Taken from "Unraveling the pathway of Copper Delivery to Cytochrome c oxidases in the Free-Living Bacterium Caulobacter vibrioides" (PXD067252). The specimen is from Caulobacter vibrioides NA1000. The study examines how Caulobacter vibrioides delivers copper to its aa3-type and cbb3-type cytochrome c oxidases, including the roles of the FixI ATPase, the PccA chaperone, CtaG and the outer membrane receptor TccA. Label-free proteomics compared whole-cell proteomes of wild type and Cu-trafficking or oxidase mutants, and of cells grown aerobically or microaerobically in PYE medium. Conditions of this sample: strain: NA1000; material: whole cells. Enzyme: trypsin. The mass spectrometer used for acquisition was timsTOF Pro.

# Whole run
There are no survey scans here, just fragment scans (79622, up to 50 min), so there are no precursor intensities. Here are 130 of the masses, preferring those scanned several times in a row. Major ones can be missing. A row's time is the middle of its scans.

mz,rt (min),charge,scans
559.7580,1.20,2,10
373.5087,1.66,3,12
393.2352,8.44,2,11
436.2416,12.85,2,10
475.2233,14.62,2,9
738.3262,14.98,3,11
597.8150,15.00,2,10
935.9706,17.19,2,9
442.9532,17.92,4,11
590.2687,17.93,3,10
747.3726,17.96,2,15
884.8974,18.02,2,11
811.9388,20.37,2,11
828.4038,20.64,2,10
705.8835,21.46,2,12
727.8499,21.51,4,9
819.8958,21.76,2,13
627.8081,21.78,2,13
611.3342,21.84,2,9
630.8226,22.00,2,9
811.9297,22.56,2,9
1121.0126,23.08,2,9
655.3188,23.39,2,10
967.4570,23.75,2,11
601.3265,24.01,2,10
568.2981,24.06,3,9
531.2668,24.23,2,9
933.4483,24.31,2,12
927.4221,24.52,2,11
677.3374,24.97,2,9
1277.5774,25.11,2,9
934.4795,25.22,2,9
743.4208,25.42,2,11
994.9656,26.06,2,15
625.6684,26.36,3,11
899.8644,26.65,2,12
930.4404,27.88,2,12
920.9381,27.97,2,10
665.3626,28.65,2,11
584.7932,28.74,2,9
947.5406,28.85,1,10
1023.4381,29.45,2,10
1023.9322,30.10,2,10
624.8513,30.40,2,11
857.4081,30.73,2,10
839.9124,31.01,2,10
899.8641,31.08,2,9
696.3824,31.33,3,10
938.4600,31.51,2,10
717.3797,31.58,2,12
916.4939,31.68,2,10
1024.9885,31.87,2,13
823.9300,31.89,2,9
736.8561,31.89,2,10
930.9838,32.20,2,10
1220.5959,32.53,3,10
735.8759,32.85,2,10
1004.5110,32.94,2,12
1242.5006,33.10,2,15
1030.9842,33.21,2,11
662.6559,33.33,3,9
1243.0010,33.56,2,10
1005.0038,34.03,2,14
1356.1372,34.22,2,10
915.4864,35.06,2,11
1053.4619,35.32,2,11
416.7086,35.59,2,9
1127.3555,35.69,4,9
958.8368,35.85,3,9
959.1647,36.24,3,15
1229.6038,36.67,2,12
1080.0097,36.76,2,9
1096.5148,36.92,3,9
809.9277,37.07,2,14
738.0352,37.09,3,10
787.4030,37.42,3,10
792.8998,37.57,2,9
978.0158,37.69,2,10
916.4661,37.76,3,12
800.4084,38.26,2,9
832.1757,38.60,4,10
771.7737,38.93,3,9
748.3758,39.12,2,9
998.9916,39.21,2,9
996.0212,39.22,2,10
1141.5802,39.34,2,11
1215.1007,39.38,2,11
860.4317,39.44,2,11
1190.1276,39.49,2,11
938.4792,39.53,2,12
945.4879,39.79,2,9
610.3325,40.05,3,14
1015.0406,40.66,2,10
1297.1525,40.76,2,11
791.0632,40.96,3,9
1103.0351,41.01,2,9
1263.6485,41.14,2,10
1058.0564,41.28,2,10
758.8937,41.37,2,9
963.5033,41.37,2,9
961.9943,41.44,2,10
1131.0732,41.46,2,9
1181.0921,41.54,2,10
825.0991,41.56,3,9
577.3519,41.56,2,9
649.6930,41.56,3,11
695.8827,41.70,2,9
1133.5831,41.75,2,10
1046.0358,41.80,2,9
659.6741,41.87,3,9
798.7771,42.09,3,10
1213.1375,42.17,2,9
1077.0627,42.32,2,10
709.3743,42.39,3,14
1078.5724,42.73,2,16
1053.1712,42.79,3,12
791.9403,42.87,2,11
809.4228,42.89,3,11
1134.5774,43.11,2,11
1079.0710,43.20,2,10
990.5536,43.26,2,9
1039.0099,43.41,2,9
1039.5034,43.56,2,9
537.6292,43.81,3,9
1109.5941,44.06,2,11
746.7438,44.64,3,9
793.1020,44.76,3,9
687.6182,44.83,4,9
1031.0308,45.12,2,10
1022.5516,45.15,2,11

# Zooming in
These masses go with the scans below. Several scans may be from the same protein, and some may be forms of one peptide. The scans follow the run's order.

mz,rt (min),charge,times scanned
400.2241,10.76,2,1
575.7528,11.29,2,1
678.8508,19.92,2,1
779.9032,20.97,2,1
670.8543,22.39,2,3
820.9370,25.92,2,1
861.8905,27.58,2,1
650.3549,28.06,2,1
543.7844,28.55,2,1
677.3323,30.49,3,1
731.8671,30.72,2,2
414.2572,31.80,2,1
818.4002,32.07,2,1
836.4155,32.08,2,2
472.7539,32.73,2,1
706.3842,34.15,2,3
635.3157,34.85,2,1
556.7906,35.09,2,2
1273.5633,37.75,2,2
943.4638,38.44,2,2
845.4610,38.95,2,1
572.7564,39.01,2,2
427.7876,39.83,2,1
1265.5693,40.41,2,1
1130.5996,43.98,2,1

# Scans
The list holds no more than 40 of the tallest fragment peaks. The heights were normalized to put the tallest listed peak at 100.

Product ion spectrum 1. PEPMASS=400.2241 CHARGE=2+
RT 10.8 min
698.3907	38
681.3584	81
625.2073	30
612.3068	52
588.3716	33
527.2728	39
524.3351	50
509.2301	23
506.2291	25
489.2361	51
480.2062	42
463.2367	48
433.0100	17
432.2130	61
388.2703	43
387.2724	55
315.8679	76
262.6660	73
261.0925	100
Top candidate: TSSHIVR
Reliability: 95%
Protein: Glutamate synthase [NADPH] large chain (gltB, A0A0H3CDU5)
Ion assignments: 387.2724 (y3) | 524.3351 (y4) | 262.6660 (y4^2) | 698.3907 (y6) | 681.3584 (y6-NH3)

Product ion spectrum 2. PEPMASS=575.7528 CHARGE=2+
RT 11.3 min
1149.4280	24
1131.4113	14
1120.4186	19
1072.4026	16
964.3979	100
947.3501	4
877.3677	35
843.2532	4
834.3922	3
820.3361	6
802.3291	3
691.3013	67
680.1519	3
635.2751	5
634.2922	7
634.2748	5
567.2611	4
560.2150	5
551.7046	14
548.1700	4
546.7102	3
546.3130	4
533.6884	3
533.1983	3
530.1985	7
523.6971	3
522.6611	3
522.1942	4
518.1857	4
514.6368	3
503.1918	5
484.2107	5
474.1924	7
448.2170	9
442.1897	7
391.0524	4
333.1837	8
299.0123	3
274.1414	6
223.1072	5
Top candidate: SVSGEGGEDSAR
Reliability: 99%
Protein: Glutamate synthase [NADPH] large chain (gltB, A0A0H3CDU5)
Ion assignments: 333.1837 (y3) | 448.2170 (y4) | 634.2748 (y6) | 691.3013 (y7) | 820.3361 (y8) | 877.3677 (y9) | 964.3979 (y10) | 274.1414 (b3) | 802.3291 (y8-H2O) | 474.1924 (y10-NH3^2) | 442.1897 (b5-H2O)

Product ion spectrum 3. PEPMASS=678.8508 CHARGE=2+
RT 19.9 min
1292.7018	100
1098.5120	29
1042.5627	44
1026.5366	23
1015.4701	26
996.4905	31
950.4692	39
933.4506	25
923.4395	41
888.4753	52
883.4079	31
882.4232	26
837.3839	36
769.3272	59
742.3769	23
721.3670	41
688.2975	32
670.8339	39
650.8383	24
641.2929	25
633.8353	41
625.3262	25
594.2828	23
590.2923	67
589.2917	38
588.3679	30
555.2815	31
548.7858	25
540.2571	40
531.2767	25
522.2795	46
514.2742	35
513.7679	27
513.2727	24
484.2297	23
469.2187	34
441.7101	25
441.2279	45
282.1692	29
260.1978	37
Top candidate: M[Oxidation]LAHNGEINTIK
Reliability: 99%
Protein: Glutamate synthase [NADPH] large chain (gltB, A0A0H3CDU5)
Ion assignments: 260.1978 (y2) | 588.3679 (y5) | 888.4753 (y8) | 513.2727 (y9^2) | 548.7858 (y10^2) | 469.2187 (b4) | 769.3272 (b7) | 882.4232 (b8) | 441.7101 (b8^2) | 540.2571 (b10-H2O^2) | 441.2279 (a4)

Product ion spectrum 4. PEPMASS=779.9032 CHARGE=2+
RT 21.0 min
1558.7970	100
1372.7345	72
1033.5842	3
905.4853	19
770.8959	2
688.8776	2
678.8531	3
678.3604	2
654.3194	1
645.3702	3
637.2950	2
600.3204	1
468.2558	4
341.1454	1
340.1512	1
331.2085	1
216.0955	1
Top candidate: ADPGANKPYNTVVGR
Reliability: 90%
Protein: Glutamate synthase [NADPH] large chain (gltB, A0A0H3CDU5)
Ion assignments: 331.2085 (y3) | 645.3702 (y6) | 905.4853 (y8) | 1033.5842 (y9) | 1372.7345 (y13) | 341.1454 (b4) | 654.3194 (b7) | 678.3604 (y13-NH3^2) | 637.2950 (b7-NH3) | 770.8959 (p-H2O^2) | 1558.7970 (p) | 468.2558 (int(PGANK))

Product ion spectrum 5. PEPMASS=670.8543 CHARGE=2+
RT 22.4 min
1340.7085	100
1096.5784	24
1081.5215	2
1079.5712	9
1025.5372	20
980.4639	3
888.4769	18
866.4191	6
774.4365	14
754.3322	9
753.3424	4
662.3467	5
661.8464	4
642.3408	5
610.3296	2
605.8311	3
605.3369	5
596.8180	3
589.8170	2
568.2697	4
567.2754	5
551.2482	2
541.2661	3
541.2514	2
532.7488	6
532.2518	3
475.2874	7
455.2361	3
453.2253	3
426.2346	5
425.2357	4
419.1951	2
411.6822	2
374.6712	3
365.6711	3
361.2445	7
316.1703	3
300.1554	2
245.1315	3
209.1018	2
Against scan 3, this peptide measures about 15.99 Da lighter. Shared peaks include that scan's y8. Moved by the same mass: scan 3's b4 to 453.2253, b7 to 753.3424, b8 to 866.4191.
Top candidate: MLAHNGEINTIK
Reliability: 99%
Protein: Glutamate synthase [NADPH] large chain (gltB, A0A0H3CDU5)
Ion assignments: 361.2445 (y3) | 475.2874 (y4) | 774.4365 (y7) | 888.4769 (y8) | 1025.5372 (y9) | 1096.5784 (y10) | 605.3369 (y11^2) | 245.1315 (b2) | 316.1703 (b3) | 453.2253 (b4) | 567.2754 (b5) | 753.3424 (b7) | 866.4191 (b8) | 980.4639 (b9) | 1081.5215 (b10) | 541.2514 (b10^2) | 596.8180 (y11-NH3^2) | 532.2518 (b10-H2O^2) | 532.7488 (b10-NH3^2) | 425.2357 (a4) | 661.8464 (p-H2O^2) | 662.3467 (p-NH3^2) | 1340.7085 (p) | 209.1018 (int(AH)) | 300.1554 (int(GEI))

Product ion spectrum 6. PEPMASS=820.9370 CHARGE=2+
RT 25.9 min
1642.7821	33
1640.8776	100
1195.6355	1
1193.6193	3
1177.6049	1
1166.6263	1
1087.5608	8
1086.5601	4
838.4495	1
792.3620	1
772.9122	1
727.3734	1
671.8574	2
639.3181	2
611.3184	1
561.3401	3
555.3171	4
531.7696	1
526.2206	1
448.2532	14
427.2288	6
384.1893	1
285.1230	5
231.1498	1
Top candidate: VAQGAKPGEGGQLPGFK
Reliability: 90%
Protein: Glutamate synthase [NADPH] large chain (gltB, A0A0H3CDU5)
Ion assignments: 448.2532 (y4) | 561.3401 (y5) | 1086.5601 (y11) | 671.8574 (y14^2) | 427.2288 (b5) | 555.3171 (b6) | 838.4495 (b9) | 1193.6193 (b13) | 727.3734 (y15-NH3^2) | 531.7696 (b12-H2O^2) | 1640.8776 (p)

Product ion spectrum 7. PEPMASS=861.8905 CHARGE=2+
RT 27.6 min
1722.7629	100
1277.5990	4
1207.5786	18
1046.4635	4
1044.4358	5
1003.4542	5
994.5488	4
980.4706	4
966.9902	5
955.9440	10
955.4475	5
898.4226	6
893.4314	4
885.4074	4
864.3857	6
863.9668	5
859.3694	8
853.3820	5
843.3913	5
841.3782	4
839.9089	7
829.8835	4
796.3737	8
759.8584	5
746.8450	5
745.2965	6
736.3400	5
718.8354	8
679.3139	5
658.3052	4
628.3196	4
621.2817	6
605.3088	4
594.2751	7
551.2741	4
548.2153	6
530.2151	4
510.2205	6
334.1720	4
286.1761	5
Top candidate: MTMTTLGQHGDDM[Oxidation]LR
Reliability: 90%
Protein: D-xylose 1-dehydrogenase (CCNA_01345, A0A0H3C943)
Ion assignments: 859.3694 (y7) | 1044.4358 (y9) | 796.3737 (y14^2) | 679.3139 (b6) | 736.3400 (b7) | 864.3857 (b8) | 841.3782 (y7-H2O) | 621.2817 (y11-NH3^2) | 548.2153 (b5-H2O) | 829.8835 (p-CH4SO^2) | 853.3820 (p-NH3^2) | 1722.7629 (p)

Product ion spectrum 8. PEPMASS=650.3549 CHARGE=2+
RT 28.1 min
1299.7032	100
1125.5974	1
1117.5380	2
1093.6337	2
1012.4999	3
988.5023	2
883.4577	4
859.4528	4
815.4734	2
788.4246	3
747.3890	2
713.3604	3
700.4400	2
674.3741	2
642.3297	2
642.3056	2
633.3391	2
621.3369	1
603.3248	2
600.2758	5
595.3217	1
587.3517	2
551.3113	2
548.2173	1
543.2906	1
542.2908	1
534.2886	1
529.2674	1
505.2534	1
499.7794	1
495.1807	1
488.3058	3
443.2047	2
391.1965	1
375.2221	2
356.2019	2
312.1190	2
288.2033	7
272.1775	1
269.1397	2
Top candidate: AQREDIVAELR
Reliability: 99%
Protein: Uncharacterized protein (CCNA_03063, A0A0H3CAN2)
Ion assignments: 288.2033 (y2) | 587.3517 (y5) | 700.4400 (y6) | 815.4734 (y7) | 356.2019 (b3) | 600.2758 (b5) | 713.3604 (b6) | 883.4577 (b8) | 1012.4999 (b9) | 1125.5974 (b10) | 542.2908 (y9-NH3^2) | 1299.7032 (p)

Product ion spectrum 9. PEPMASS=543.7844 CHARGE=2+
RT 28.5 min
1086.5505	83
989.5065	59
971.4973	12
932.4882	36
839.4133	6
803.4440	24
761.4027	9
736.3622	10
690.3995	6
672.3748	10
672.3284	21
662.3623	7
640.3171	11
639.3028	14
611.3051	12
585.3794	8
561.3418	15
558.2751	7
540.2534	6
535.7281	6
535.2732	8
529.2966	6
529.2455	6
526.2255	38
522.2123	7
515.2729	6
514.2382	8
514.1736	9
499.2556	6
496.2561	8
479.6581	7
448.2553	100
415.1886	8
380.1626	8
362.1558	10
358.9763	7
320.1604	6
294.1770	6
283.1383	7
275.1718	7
Against scan 6, the neutral mass is about 554.31 Da lighter. The peaks in common include scan 6's y4 and y5. Moved by the same mass: scan 6's b13 to 639.3028 (b7 here).
Top candidate: PGEGGQLPGFK
Reliability: 99%
Protein: Glutamate synthase [NADPH] large chain (gltB, A0A0H3CDU5)
Ion assignments: 294.1770 (y2) | 448.2553 (y4) | 561.3418 (y5) | 803.4440 (y8) | 932.4882 (y9) | 989.5065 (y10) | 526.2255 (b6) | 639.3028 (b7) | 736.3622 (b8) | 672.3748 (y6-NH3) | 971.4973 (y10-H2O) | 380.1626 (b5-H2O) | 535.2732 (p-NH3^2) | 1086.5505 (p)

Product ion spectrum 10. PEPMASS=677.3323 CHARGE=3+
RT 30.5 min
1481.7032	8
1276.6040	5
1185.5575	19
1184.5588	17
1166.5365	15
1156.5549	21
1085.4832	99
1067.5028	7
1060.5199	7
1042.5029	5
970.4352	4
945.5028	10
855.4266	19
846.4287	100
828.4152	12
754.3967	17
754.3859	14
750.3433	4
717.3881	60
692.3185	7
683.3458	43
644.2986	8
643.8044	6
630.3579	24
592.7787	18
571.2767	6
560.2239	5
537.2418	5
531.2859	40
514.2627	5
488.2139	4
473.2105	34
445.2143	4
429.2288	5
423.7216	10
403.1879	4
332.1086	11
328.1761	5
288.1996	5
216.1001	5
Top candidate: SDRNPIATDDVESVNEIR
Reliability: 99%
Protein: Glutamate synthase [NADPH] large chain (gltB, A0A0H3CDU5)
Ion assignments: 288.1996 (y2) | 531.2859 (y4) | 630.3579 (y5) | 717.3881 (y6) | 846.4287 (y7) | 423.7216 (y7^2) | 945.5028 (y8) | 1060.5199 (y9) | 1276.6040 (y11) | 473.2105 (b4) | 683.3458 (b6) | 754.3859 (b7) | 855.4266 (b8) | 1085.4832 (b10) | 1184.5588 (b11) | 592.7787 (b11^2) | 750.3433 (b14^2) | 514.2627 (y4-NH3) | 828.4152 (y7-H2O) | 1042.5029 (y9-H2O) | 1166.5365 (b11-H2O) | 692.3185 (b13-NH3^2) | 1481.7032 (b14-H2O) | 445.2143 (a4) | 1156.5549 (a11) | 332.1086 (int(TDD)) | 1185.5575 (b11 M+1)

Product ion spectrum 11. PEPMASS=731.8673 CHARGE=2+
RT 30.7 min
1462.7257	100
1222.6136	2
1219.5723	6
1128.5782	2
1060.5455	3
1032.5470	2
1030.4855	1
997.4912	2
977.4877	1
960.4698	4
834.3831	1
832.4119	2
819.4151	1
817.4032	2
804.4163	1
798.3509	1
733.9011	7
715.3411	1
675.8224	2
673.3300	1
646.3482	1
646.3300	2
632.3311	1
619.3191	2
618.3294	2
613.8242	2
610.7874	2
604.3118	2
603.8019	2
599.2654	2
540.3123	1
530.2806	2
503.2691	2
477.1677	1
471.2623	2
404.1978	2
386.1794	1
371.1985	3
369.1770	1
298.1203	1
Top candidate: VRDQFWQVC[Carbamidomethyl]PK
Reliability: 90%
Protein: Glutamate synthase [NADPH] large chain (gltB, A0A0H3CDU5)
Ion assignments: 404.1978 (y3) | 503.2691 (y4) | 817.4032 (y6) | 646.3300 (b5) | 832.4119 (b6) | 960.4698 (b7) | 1219.5723 (b9) | 673.3300 (y10-H2O^2) | 804.4163 (a6) | 1462.7257 (p)

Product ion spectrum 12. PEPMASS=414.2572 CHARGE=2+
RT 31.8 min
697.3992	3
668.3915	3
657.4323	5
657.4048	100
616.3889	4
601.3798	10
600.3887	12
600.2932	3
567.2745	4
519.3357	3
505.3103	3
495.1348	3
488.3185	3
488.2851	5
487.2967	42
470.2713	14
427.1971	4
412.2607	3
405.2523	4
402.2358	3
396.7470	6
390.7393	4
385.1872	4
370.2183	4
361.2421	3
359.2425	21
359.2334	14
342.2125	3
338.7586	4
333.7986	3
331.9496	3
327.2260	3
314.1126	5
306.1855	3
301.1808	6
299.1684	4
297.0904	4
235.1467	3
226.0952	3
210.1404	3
Top candidate: GLGLQIAR
Reliability: 85%
Runners-up: other 15%
Protein: D-xylose 1-dehydrogenase (CCNA_01345, A0A0H3C943)
Ion assignments: 359.2425 (y3) | 487.2967 (y4) | 600.3887 (y5) | 657.4048 (y6) | 342.2125 (y3-NH3) | 470.2713 (y4-NH3) | 405.2523 (p-H2O^2)

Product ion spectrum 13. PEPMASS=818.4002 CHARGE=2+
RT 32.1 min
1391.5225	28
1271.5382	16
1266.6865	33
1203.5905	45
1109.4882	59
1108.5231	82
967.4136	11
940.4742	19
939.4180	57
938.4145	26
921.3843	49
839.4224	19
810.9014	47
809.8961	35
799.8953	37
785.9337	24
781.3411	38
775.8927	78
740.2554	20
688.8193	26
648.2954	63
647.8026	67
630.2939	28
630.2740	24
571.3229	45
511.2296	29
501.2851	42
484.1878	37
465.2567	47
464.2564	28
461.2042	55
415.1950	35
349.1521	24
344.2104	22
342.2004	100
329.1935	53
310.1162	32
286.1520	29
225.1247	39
Top candidate: ELVWAVGNHDADGPR
Reliability: 90%
Protein: DNA ligase-associated metallophosphoesterase (CCNA_02122, A0A0H3CB61)
Ion assignments: 329.1935 (y3) | 630.2939 (y6) | 938.4145 (y9) | 1108.5231 (y11) | 647.8026 (y12^2) | 342.2004 (b3) | 921.3843 (y9-NH3) | 461.2042 (y9-NH3^2) | 688.8193 (y13-NH3^2) | 225.1247 (b2-H2O) | 809.8961 (p-NH3^2)

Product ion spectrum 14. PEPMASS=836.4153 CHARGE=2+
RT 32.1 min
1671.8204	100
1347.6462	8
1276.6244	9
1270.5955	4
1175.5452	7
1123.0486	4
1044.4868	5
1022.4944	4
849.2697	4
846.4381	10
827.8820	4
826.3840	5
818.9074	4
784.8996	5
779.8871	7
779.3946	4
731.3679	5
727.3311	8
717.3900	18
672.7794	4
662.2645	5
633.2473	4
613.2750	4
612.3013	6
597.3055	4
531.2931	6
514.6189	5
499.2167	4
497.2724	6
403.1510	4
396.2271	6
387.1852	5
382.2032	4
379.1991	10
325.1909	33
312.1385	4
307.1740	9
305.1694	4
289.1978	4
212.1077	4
Relative to scan 10, the neutral mass is about 358.16 Da lighter. Recurring here: that scan's y4, y6, y7 and y11. Shifted by that mass: scan 10's b6 to 325.1909 (b3 here), b7 to 396.2271 (b4 here), b8 to 497.2724 (b5 here), b10 to 727.3311 (b7 here), b11 to 826.3840 (b8 here).
Top candidate: NPIATDDVESVNEIR
Reliability: 99%
Protein: Glutamate synthase [NADPH] large chain (gltB, A0A0H3CDU5)
Ion assignments: 531.2931 (y4) | 717.3900 (y6) | 846.4381 (y7) | 1175.5452 (y10) | 1276.6244 (y11) | 1347.6462 (y12) | 779.3946 (y14^2) | 212.1077 (b2) | 325.1909 (b3) | 396.2271 (b4) | 497.2724 (b5) | 612.3013 (b6) | 727.3311 (b7) | 826.3840 (b8) | 307.1740 (b3-H2O) | 379.1991 (b4-NH3) | 1671.8204 (p) | 403.1510 (int(ATDD))

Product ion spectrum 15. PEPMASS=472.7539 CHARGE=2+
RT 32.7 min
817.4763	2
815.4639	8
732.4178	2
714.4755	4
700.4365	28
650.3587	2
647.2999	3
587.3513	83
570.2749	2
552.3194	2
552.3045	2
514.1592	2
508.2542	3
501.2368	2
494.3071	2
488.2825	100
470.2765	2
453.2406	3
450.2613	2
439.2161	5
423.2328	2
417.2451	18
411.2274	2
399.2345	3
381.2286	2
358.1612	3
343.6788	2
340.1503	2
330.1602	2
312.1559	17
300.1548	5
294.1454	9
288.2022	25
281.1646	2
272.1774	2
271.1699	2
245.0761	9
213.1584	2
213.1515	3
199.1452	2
Compared with scan 8, the neutral mass is about 355.20 Da lighter. Shared peaks include scan 8's y2, y5, y6 and y7. Moved by the same mass: that scan's b5 to 245.0761 (b2 here), b6 to 358.1612 (b3 here).
Top candidate: EDIVAELR
Reliability: 99%
Protein: Uncharacterized protein (CCNA_03063, A0A0H3CAN2)
Ion assignments: 288.2022 (y2) | 417.2451 (y3) | 488.2825 (y4) | 587.3513 (y5) | 700.4365 (y6) | 815.4639 (y7) | 245.0761 (b2) | 358.1612 (b3) | 399.2345 (y3-H2O) | 470.2765 (y4-H2O) | 340.1503 (b3-H2O) | 439.2161 (b4-H2O) | 213.1584 (int(IV)) | 300.1548 (int(VAE))

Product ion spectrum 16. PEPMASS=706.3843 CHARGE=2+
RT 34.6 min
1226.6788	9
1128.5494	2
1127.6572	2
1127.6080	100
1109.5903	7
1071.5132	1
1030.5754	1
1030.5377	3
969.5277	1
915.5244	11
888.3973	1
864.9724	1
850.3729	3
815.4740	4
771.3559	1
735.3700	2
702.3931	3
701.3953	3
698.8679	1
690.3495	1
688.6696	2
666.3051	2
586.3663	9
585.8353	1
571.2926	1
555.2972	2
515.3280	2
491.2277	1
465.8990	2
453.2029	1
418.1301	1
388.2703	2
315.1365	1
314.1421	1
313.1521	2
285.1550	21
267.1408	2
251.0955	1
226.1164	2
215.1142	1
Top candidate: NAVPDTLDAQIVR
Reliability: 99%
Protein: Glutamate synthase [NADPH] large chain (gltB, A0A0H3CDU5)
Ion assignments: 515.3280 (y4) | 586.3663 (y5) | 701.3953 (y6) | 915.5244 (y8) | 1030.5377 (y9) | 1127.6080 (y10) | 1226.6788 (y11) | 285.1550 (b3) | 1109.5903 (y10-H2O) | 555.2972 (y10-H2O^2) | 267.1408 (b3-H2O)

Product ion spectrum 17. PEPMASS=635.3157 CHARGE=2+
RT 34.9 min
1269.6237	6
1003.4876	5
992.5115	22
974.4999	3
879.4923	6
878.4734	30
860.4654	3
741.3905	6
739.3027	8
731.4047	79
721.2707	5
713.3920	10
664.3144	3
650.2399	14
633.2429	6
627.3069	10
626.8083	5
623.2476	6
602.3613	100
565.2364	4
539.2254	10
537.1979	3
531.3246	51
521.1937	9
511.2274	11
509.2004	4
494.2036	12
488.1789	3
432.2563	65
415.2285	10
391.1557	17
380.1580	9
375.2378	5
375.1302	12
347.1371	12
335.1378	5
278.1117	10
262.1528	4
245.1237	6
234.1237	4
Top candidate: GGYNFEAVGLSR
Reliability: 99%
Protein: Glutamate synthase [NADPH] large chain (gltB, A0A0H3CDU5)
Ion assignments: 262.1528 (y2) | 375.2378 (y3) | 432.2563 (y4) | 531.3246 (y5) | 602.3613 (y6) | 731.4047 (y7) | 878.4734 (y8) | 992.5115 (y9) | 278.1117 (b3) | 539.2254 (b5) | 739.3027 (b7) | 245.1237 (y2-NH3) | 415.2285 (y4-NH3) | 713.3920 (y7-H2O) | 860.4654 (y8-H2O) | 974.4999 (y9-H2O) | 375.1302 (b4-NH3) | 511.2274 (a5) | 1269.6237 (p) | 335.1378 (int(GYN))

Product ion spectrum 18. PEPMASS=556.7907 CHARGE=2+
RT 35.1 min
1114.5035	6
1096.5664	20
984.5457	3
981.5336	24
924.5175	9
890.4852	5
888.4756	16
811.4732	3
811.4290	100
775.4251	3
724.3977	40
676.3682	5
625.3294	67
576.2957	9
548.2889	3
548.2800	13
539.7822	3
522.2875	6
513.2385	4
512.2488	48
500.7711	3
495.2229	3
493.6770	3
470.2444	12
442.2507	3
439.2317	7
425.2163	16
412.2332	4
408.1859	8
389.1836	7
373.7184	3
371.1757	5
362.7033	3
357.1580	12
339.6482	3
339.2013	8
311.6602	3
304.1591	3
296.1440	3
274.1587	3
Top candidate: MGISVISSYR
Reliability: 99%
Protein: Glutamate synthase [NADPH] large chain (gltB, A0A0H3CDU5)
Ion assignments: 425.2163 (y3) | 512.2488 (y4) | 625.3294 (y5) | 724.3977 (y6) | 362.7033 (y6^2) | 811.4290 (y7) | 924.5175 (y8) | 981.5336 (y9) | 389.1836 (b4) | 408.1859 (y3-NH3) | 495.2229 (y4-NH3) | 304.1591 (y5-H2O^2) | 371.1757 (b4-H2O) | 470.2444 (b5-H2O) | 274.1587 (a3) | 548.2800 (p-NH3^2)

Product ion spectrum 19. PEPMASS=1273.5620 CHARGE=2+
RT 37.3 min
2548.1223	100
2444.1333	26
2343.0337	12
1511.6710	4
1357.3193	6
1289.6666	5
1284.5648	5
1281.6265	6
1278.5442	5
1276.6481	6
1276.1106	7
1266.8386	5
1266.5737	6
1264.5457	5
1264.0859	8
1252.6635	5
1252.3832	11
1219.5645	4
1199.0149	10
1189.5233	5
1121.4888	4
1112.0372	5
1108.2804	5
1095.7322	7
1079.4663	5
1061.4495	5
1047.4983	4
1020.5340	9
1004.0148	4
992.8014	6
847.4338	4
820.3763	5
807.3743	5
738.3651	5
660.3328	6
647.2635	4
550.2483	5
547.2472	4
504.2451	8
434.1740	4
Top candidate: VAYTDDGLVIM[Oxidation]GSEAGMC[Carbamidomethyl]GVEEAR
Reliability: 60%
Runners-up: other 40%
Protein: Glutamate synthase [NADPH] large chain (gltB, A0A0H3CDU5), if the peptide is right
Ion assignments: 504.2451 (y4) | 660.3328 (y6) | 820.3763 (y7) | 1079.4663 (y10) | 550.2483 (b5) | 1061.4495 (y10-H2O) | 647.2635 (b6-H2O) | 1264.5457 (p-H2O^2)

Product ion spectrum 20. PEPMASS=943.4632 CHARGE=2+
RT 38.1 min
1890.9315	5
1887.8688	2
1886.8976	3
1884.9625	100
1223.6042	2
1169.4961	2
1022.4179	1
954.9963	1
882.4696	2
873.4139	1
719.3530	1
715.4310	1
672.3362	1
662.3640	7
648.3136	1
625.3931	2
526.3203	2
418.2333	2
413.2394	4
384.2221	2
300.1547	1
Top candidate: NVAVIDC[Carbamidomethyl]TMPLPAEEAR
Reliability: 90%
Protein: Glutamate synthase [NADPH] large chain (gltB, A0A0H3CDU5)
Ion assignments: 672.3362 (y6) | 882.4696 (y8) | 384.2221 (b4) | 873.4139 (b8)
Probable second peptide in the scan: AQWVYAFGGGGADGDASMK (2+, m/z 944.42): 648.3136 (b5) | 719.3530 (b6) | 1022.4179 (y12) | 1169.4961 (y13)

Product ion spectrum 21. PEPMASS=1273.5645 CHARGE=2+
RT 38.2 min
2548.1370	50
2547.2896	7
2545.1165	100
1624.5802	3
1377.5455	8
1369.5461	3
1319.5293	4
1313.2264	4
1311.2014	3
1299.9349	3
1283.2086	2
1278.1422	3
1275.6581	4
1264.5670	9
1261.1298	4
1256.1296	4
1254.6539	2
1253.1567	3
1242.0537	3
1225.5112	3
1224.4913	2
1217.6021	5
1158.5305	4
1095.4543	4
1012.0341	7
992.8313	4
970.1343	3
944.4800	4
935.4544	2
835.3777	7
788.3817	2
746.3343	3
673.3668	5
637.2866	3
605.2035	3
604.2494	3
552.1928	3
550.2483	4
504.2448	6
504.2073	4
Top candidate: VAYTDDGLVIMGSEAGM[Oxidation]C[Carbamidomethyl]GVEEAR
Reliability: 60%
Runners-up: other 40%
Protein: Glutamate synthase [NADPH] large chain (gltB, A0A0H3CDU5), if the peptide is right
Ion assignments: 504.2448 (y4) | 1095.4543 (y10) | 1224.4913 (y11) | 550.2483 (b5) | 835.3777 (b8) | 1264.5670 (p-H2O^2)

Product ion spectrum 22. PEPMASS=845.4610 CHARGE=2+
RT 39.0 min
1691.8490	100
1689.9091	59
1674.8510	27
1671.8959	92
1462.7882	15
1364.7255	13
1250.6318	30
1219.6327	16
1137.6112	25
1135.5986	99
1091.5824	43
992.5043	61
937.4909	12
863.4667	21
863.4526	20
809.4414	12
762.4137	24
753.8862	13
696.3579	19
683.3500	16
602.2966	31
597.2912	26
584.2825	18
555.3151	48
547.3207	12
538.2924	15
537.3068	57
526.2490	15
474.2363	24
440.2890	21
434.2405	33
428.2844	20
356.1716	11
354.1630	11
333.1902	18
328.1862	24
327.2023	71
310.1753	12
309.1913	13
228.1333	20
Top candidate: QVVIDPTGAIVATYDK
Reliability: 99%
Protein: Carbon-nitrogen hydrolase family protein (CCNA_00871, A0A0H3C805)
Ion assignments: 526.2490 (y4) | 597.2912 (y5) | 696.3579 (y6) | 809.4414 (y7) | 937.4909 (y9) | 1135.5986 (y11) | 1250.6318 (y12) | 1462.7882 (y14) | 228.1333 (b2) | 327.2023 (b3) | 440.2890 (b4) | 555.3151 (b5) | 863.4526 (y8-NH3) | 309.1913 (b3-H2O) | 310.1753 (b3-NH3) | 537.3068 (b5-H2O) | 538.2924 (b5-NH3) | 863.4667 (b9-H2O) | 1689.9091 (p) | 328.1862 (int(VID))

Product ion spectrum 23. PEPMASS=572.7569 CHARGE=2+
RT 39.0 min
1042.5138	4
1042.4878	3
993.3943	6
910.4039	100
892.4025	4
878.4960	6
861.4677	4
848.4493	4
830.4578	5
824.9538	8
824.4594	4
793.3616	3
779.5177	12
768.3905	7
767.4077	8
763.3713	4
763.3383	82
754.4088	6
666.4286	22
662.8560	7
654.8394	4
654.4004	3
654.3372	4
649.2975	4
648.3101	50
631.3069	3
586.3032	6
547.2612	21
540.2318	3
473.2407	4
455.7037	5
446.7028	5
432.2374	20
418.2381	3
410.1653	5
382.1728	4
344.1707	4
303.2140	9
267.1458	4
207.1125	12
Top candidate: SFFDTDAWR
Reliability: 99%
Protein: SWIM zinc finger family protein (CCNA_03596, A0A0H3CC00)
Ion assignments: 432.2374 (y3) | 547.2612 (y4) | 648.3101 (y5) | 763.3383 (y6) | 910.4039 (y7) | 455.7037 (y7^2) | 382.1728 (b3) | 344.1707 (y2-NH3) | 892.4025 (y7-H2O) | 446.7028 (y7-H2O^2) | 207.1125 (a2)

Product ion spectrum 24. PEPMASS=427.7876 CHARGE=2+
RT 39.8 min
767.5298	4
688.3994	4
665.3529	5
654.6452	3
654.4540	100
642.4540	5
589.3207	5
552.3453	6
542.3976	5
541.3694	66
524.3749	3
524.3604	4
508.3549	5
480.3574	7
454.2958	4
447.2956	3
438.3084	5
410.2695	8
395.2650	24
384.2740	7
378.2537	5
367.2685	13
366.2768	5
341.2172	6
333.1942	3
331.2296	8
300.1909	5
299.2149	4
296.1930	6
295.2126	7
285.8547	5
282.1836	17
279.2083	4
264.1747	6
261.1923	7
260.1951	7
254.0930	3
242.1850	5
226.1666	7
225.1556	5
Top candidate: SLLLPALK
Reliability: 98%
Protein: Carbon-nitrogen hydrolase family protein (CCNA_00871, A0A0H3C805)
Ion assignments: 260.1951 (y2) | 331.2296 (y3) | 541.3694 (y5) | 654.4540 (y6) | 767.5298 (y7) | 384.2740 (y7^2) | 242.1850 (y2-H2O) | 296.1930 (b3-H2O) | 395.2650 (int(LLPA))

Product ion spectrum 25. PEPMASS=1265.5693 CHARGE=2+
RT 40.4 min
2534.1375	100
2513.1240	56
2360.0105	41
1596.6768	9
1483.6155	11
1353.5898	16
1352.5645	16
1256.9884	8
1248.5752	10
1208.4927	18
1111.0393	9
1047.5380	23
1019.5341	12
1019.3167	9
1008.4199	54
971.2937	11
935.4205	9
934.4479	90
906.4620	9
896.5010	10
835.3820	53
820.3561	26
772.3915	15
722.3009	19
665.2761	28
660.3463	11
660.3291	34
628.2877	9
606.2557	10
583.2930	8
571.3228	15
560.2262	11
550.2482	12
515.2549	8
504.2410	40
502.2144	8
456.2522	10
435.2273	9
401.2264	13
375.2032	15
Top candidate: VAYTDDGLVIMGSEAGMC[Carbamidomethyl]GVEEAR
Reliability: 99%
Protein: Glutamate synthase [NADPH] large chain (gltB, A0A0H3CDU5)
Ion assignments: 375.2032 (y3) | 504.2410 (y4) | 660.3291 (y6) | 820.3561 (y7) | 1008.4199 (y9) | 1208.4927 (y11) | 1352.5645 (y13) | 1596.6768 (y15) | 2360.0105 (y22) | 435.2273 (b4) | 550.2482 (b5) | 665.2761 (b6) | 722.3009 (b7) | 835.3820 (b8) | 934.4479 (b9) | 1047.5380 (b10) | 1019.5341 (a10)

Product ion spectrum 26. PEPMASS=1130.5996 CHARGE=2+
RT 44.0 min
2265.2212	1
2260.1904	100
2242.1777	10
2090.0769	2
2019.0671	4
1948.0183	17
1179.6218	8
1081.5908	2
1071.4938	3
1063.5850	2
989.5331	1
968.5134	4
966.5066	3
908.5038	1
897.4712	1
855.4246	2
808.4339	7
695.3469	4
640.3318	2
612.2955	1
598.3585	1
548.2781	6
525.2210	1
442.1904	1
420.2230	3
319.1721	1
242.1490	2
Top candidate: GLAAPETNTLIGNTVLFGATSGR
Reliability: 99%
Protein: Glutamate synthase [NADPH] large chain (gltB, A0A0H3CDU5)
Ion assignments: 319.1721 (y3) | 420.2230 (y4) | 548.2781 (y6) | 695.3469 (y7) | 808.4339 (y8) | 1179.6218 (y12) | 1948.0183 (y19) | 2019.0671 (y20) | 2090.0769 (y21) | 242.1490 (b3) | 640.3318 (b7) | 855.4246 (b9) | 968.5134 (b10) | 1081.5908 (b11) | 1063.5850 (b11-H2O) | 2260.1904 (p)

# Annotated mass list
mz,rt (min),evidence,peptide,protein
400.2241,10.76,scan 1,TSSHIVR,gltB
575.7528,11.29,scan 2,SVSGEGGEDSAR,gltB
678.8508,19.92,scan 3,M[Oxidation]LAHNGEINTIK,gltB
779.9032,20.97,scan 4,ADPGANKPYNTVVGR,gltB
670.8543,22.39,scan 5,MLAHNGEINTIK,gltB
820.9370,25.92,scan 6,VAQGAKPGEGGQLPGFK,gltB
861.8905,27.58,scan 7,MTMTTLGQHGDDM[Oxidation]LR,D-xylose 1-dehydrogenase (A0A0H3C943)
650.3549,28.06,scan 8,AQREDIVAELR,Uncharacterized protein (A0A0H3CAN2)
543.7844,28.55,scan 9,PGEGGQLPGFK,gltB
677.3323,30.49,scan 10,SDRNPIATDDVESVNEIR,gltB
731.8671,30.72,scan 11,VRDQFWQVC[Carbamidomethyl]PK,gltB
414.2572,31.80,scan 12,GLGLQIAR,D-xylose 1-dehydrogenase (A0A0H3C943)
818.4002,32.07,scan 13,ELVWAVGNHDADGPR,DNA ligase-associated metallophosphoesterase (A0A0H3CB61)
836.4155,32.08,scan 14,NPIATDDVESVNEIR,gltB
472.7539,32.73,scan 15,EDIVAELR,Uncharacterized protein (A0A0H3CAN2)
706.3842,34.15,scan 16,NAVPDTLDAQIVR,gltB
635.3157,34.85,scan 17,GGYNFEAVGLSR,gltB
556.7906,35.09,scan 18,MGISVISSYR,gltB
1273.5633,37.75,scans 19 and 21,VAYTDDGLVIM[Oxidation]GSEAGMC[Carbamidomethyl]GVEEAR (uncertain),"gltB, if the peptide is right"
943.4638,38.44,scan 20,NVAVIDC[Carbamidomethyl]TMPLPAEEAR,gltB
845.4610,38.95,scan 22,QVVIDPTGAIVATYDK,Carbon-nitrogen hydrolase family protein (A0A0H3C805)
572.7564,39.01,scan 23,SFFDTDAWR,SWIM zinc finger family protein (A0A0H3CC00)
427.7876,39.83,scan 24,SLLLPALK,Carbon-nitrogen hydrolase family protein (A0A0H3C805)
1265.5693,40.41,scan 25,VAYTDDGLVIMGSEAGMC[Carbamidomethyl]GVEEAR,gltB
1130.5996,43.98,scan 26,GLAAPETNTLIGNTVLFGATSGR,gltB

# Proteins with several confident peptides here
- Scans 1, 2, 3, 4, 5, 6, 9, 10, 11, 14, 16, 17, 18, 20, 25 and 26: 15 peptides of Glutamate synthase [NADPH] large chain (gltB, A0A0H3CDU5). These scans cover residues 256-267, 382-405, 590-606, 740-761, 862-879, 911-922, 961-977, 1219-1246, 1275-1281, 1341-1363 and 1478-1488 of its 1508 residues. Scans 19 and 21 may belong here too.
- Scans 7 and 12: 2 peptides of D-xylose 1-dehydrogenase (CCNA_01345, A0A0H3C943). These scans cover residues 24-31 and 204-218 of its 260 residues.
- Scans 8 and 15: 2 peptides of Uncharacterized protein (CCNA_03063, A0A0H3CAN2). These scans cover residues 61-71 of its 365 residues.
- Scans 22 and 24: 2 peptides of Carbon-nitrogen hydrolase family protein (CCNA_00871, A0A0H3C805). These scans cover residues 56-63 and 104-119 of its 283 residues.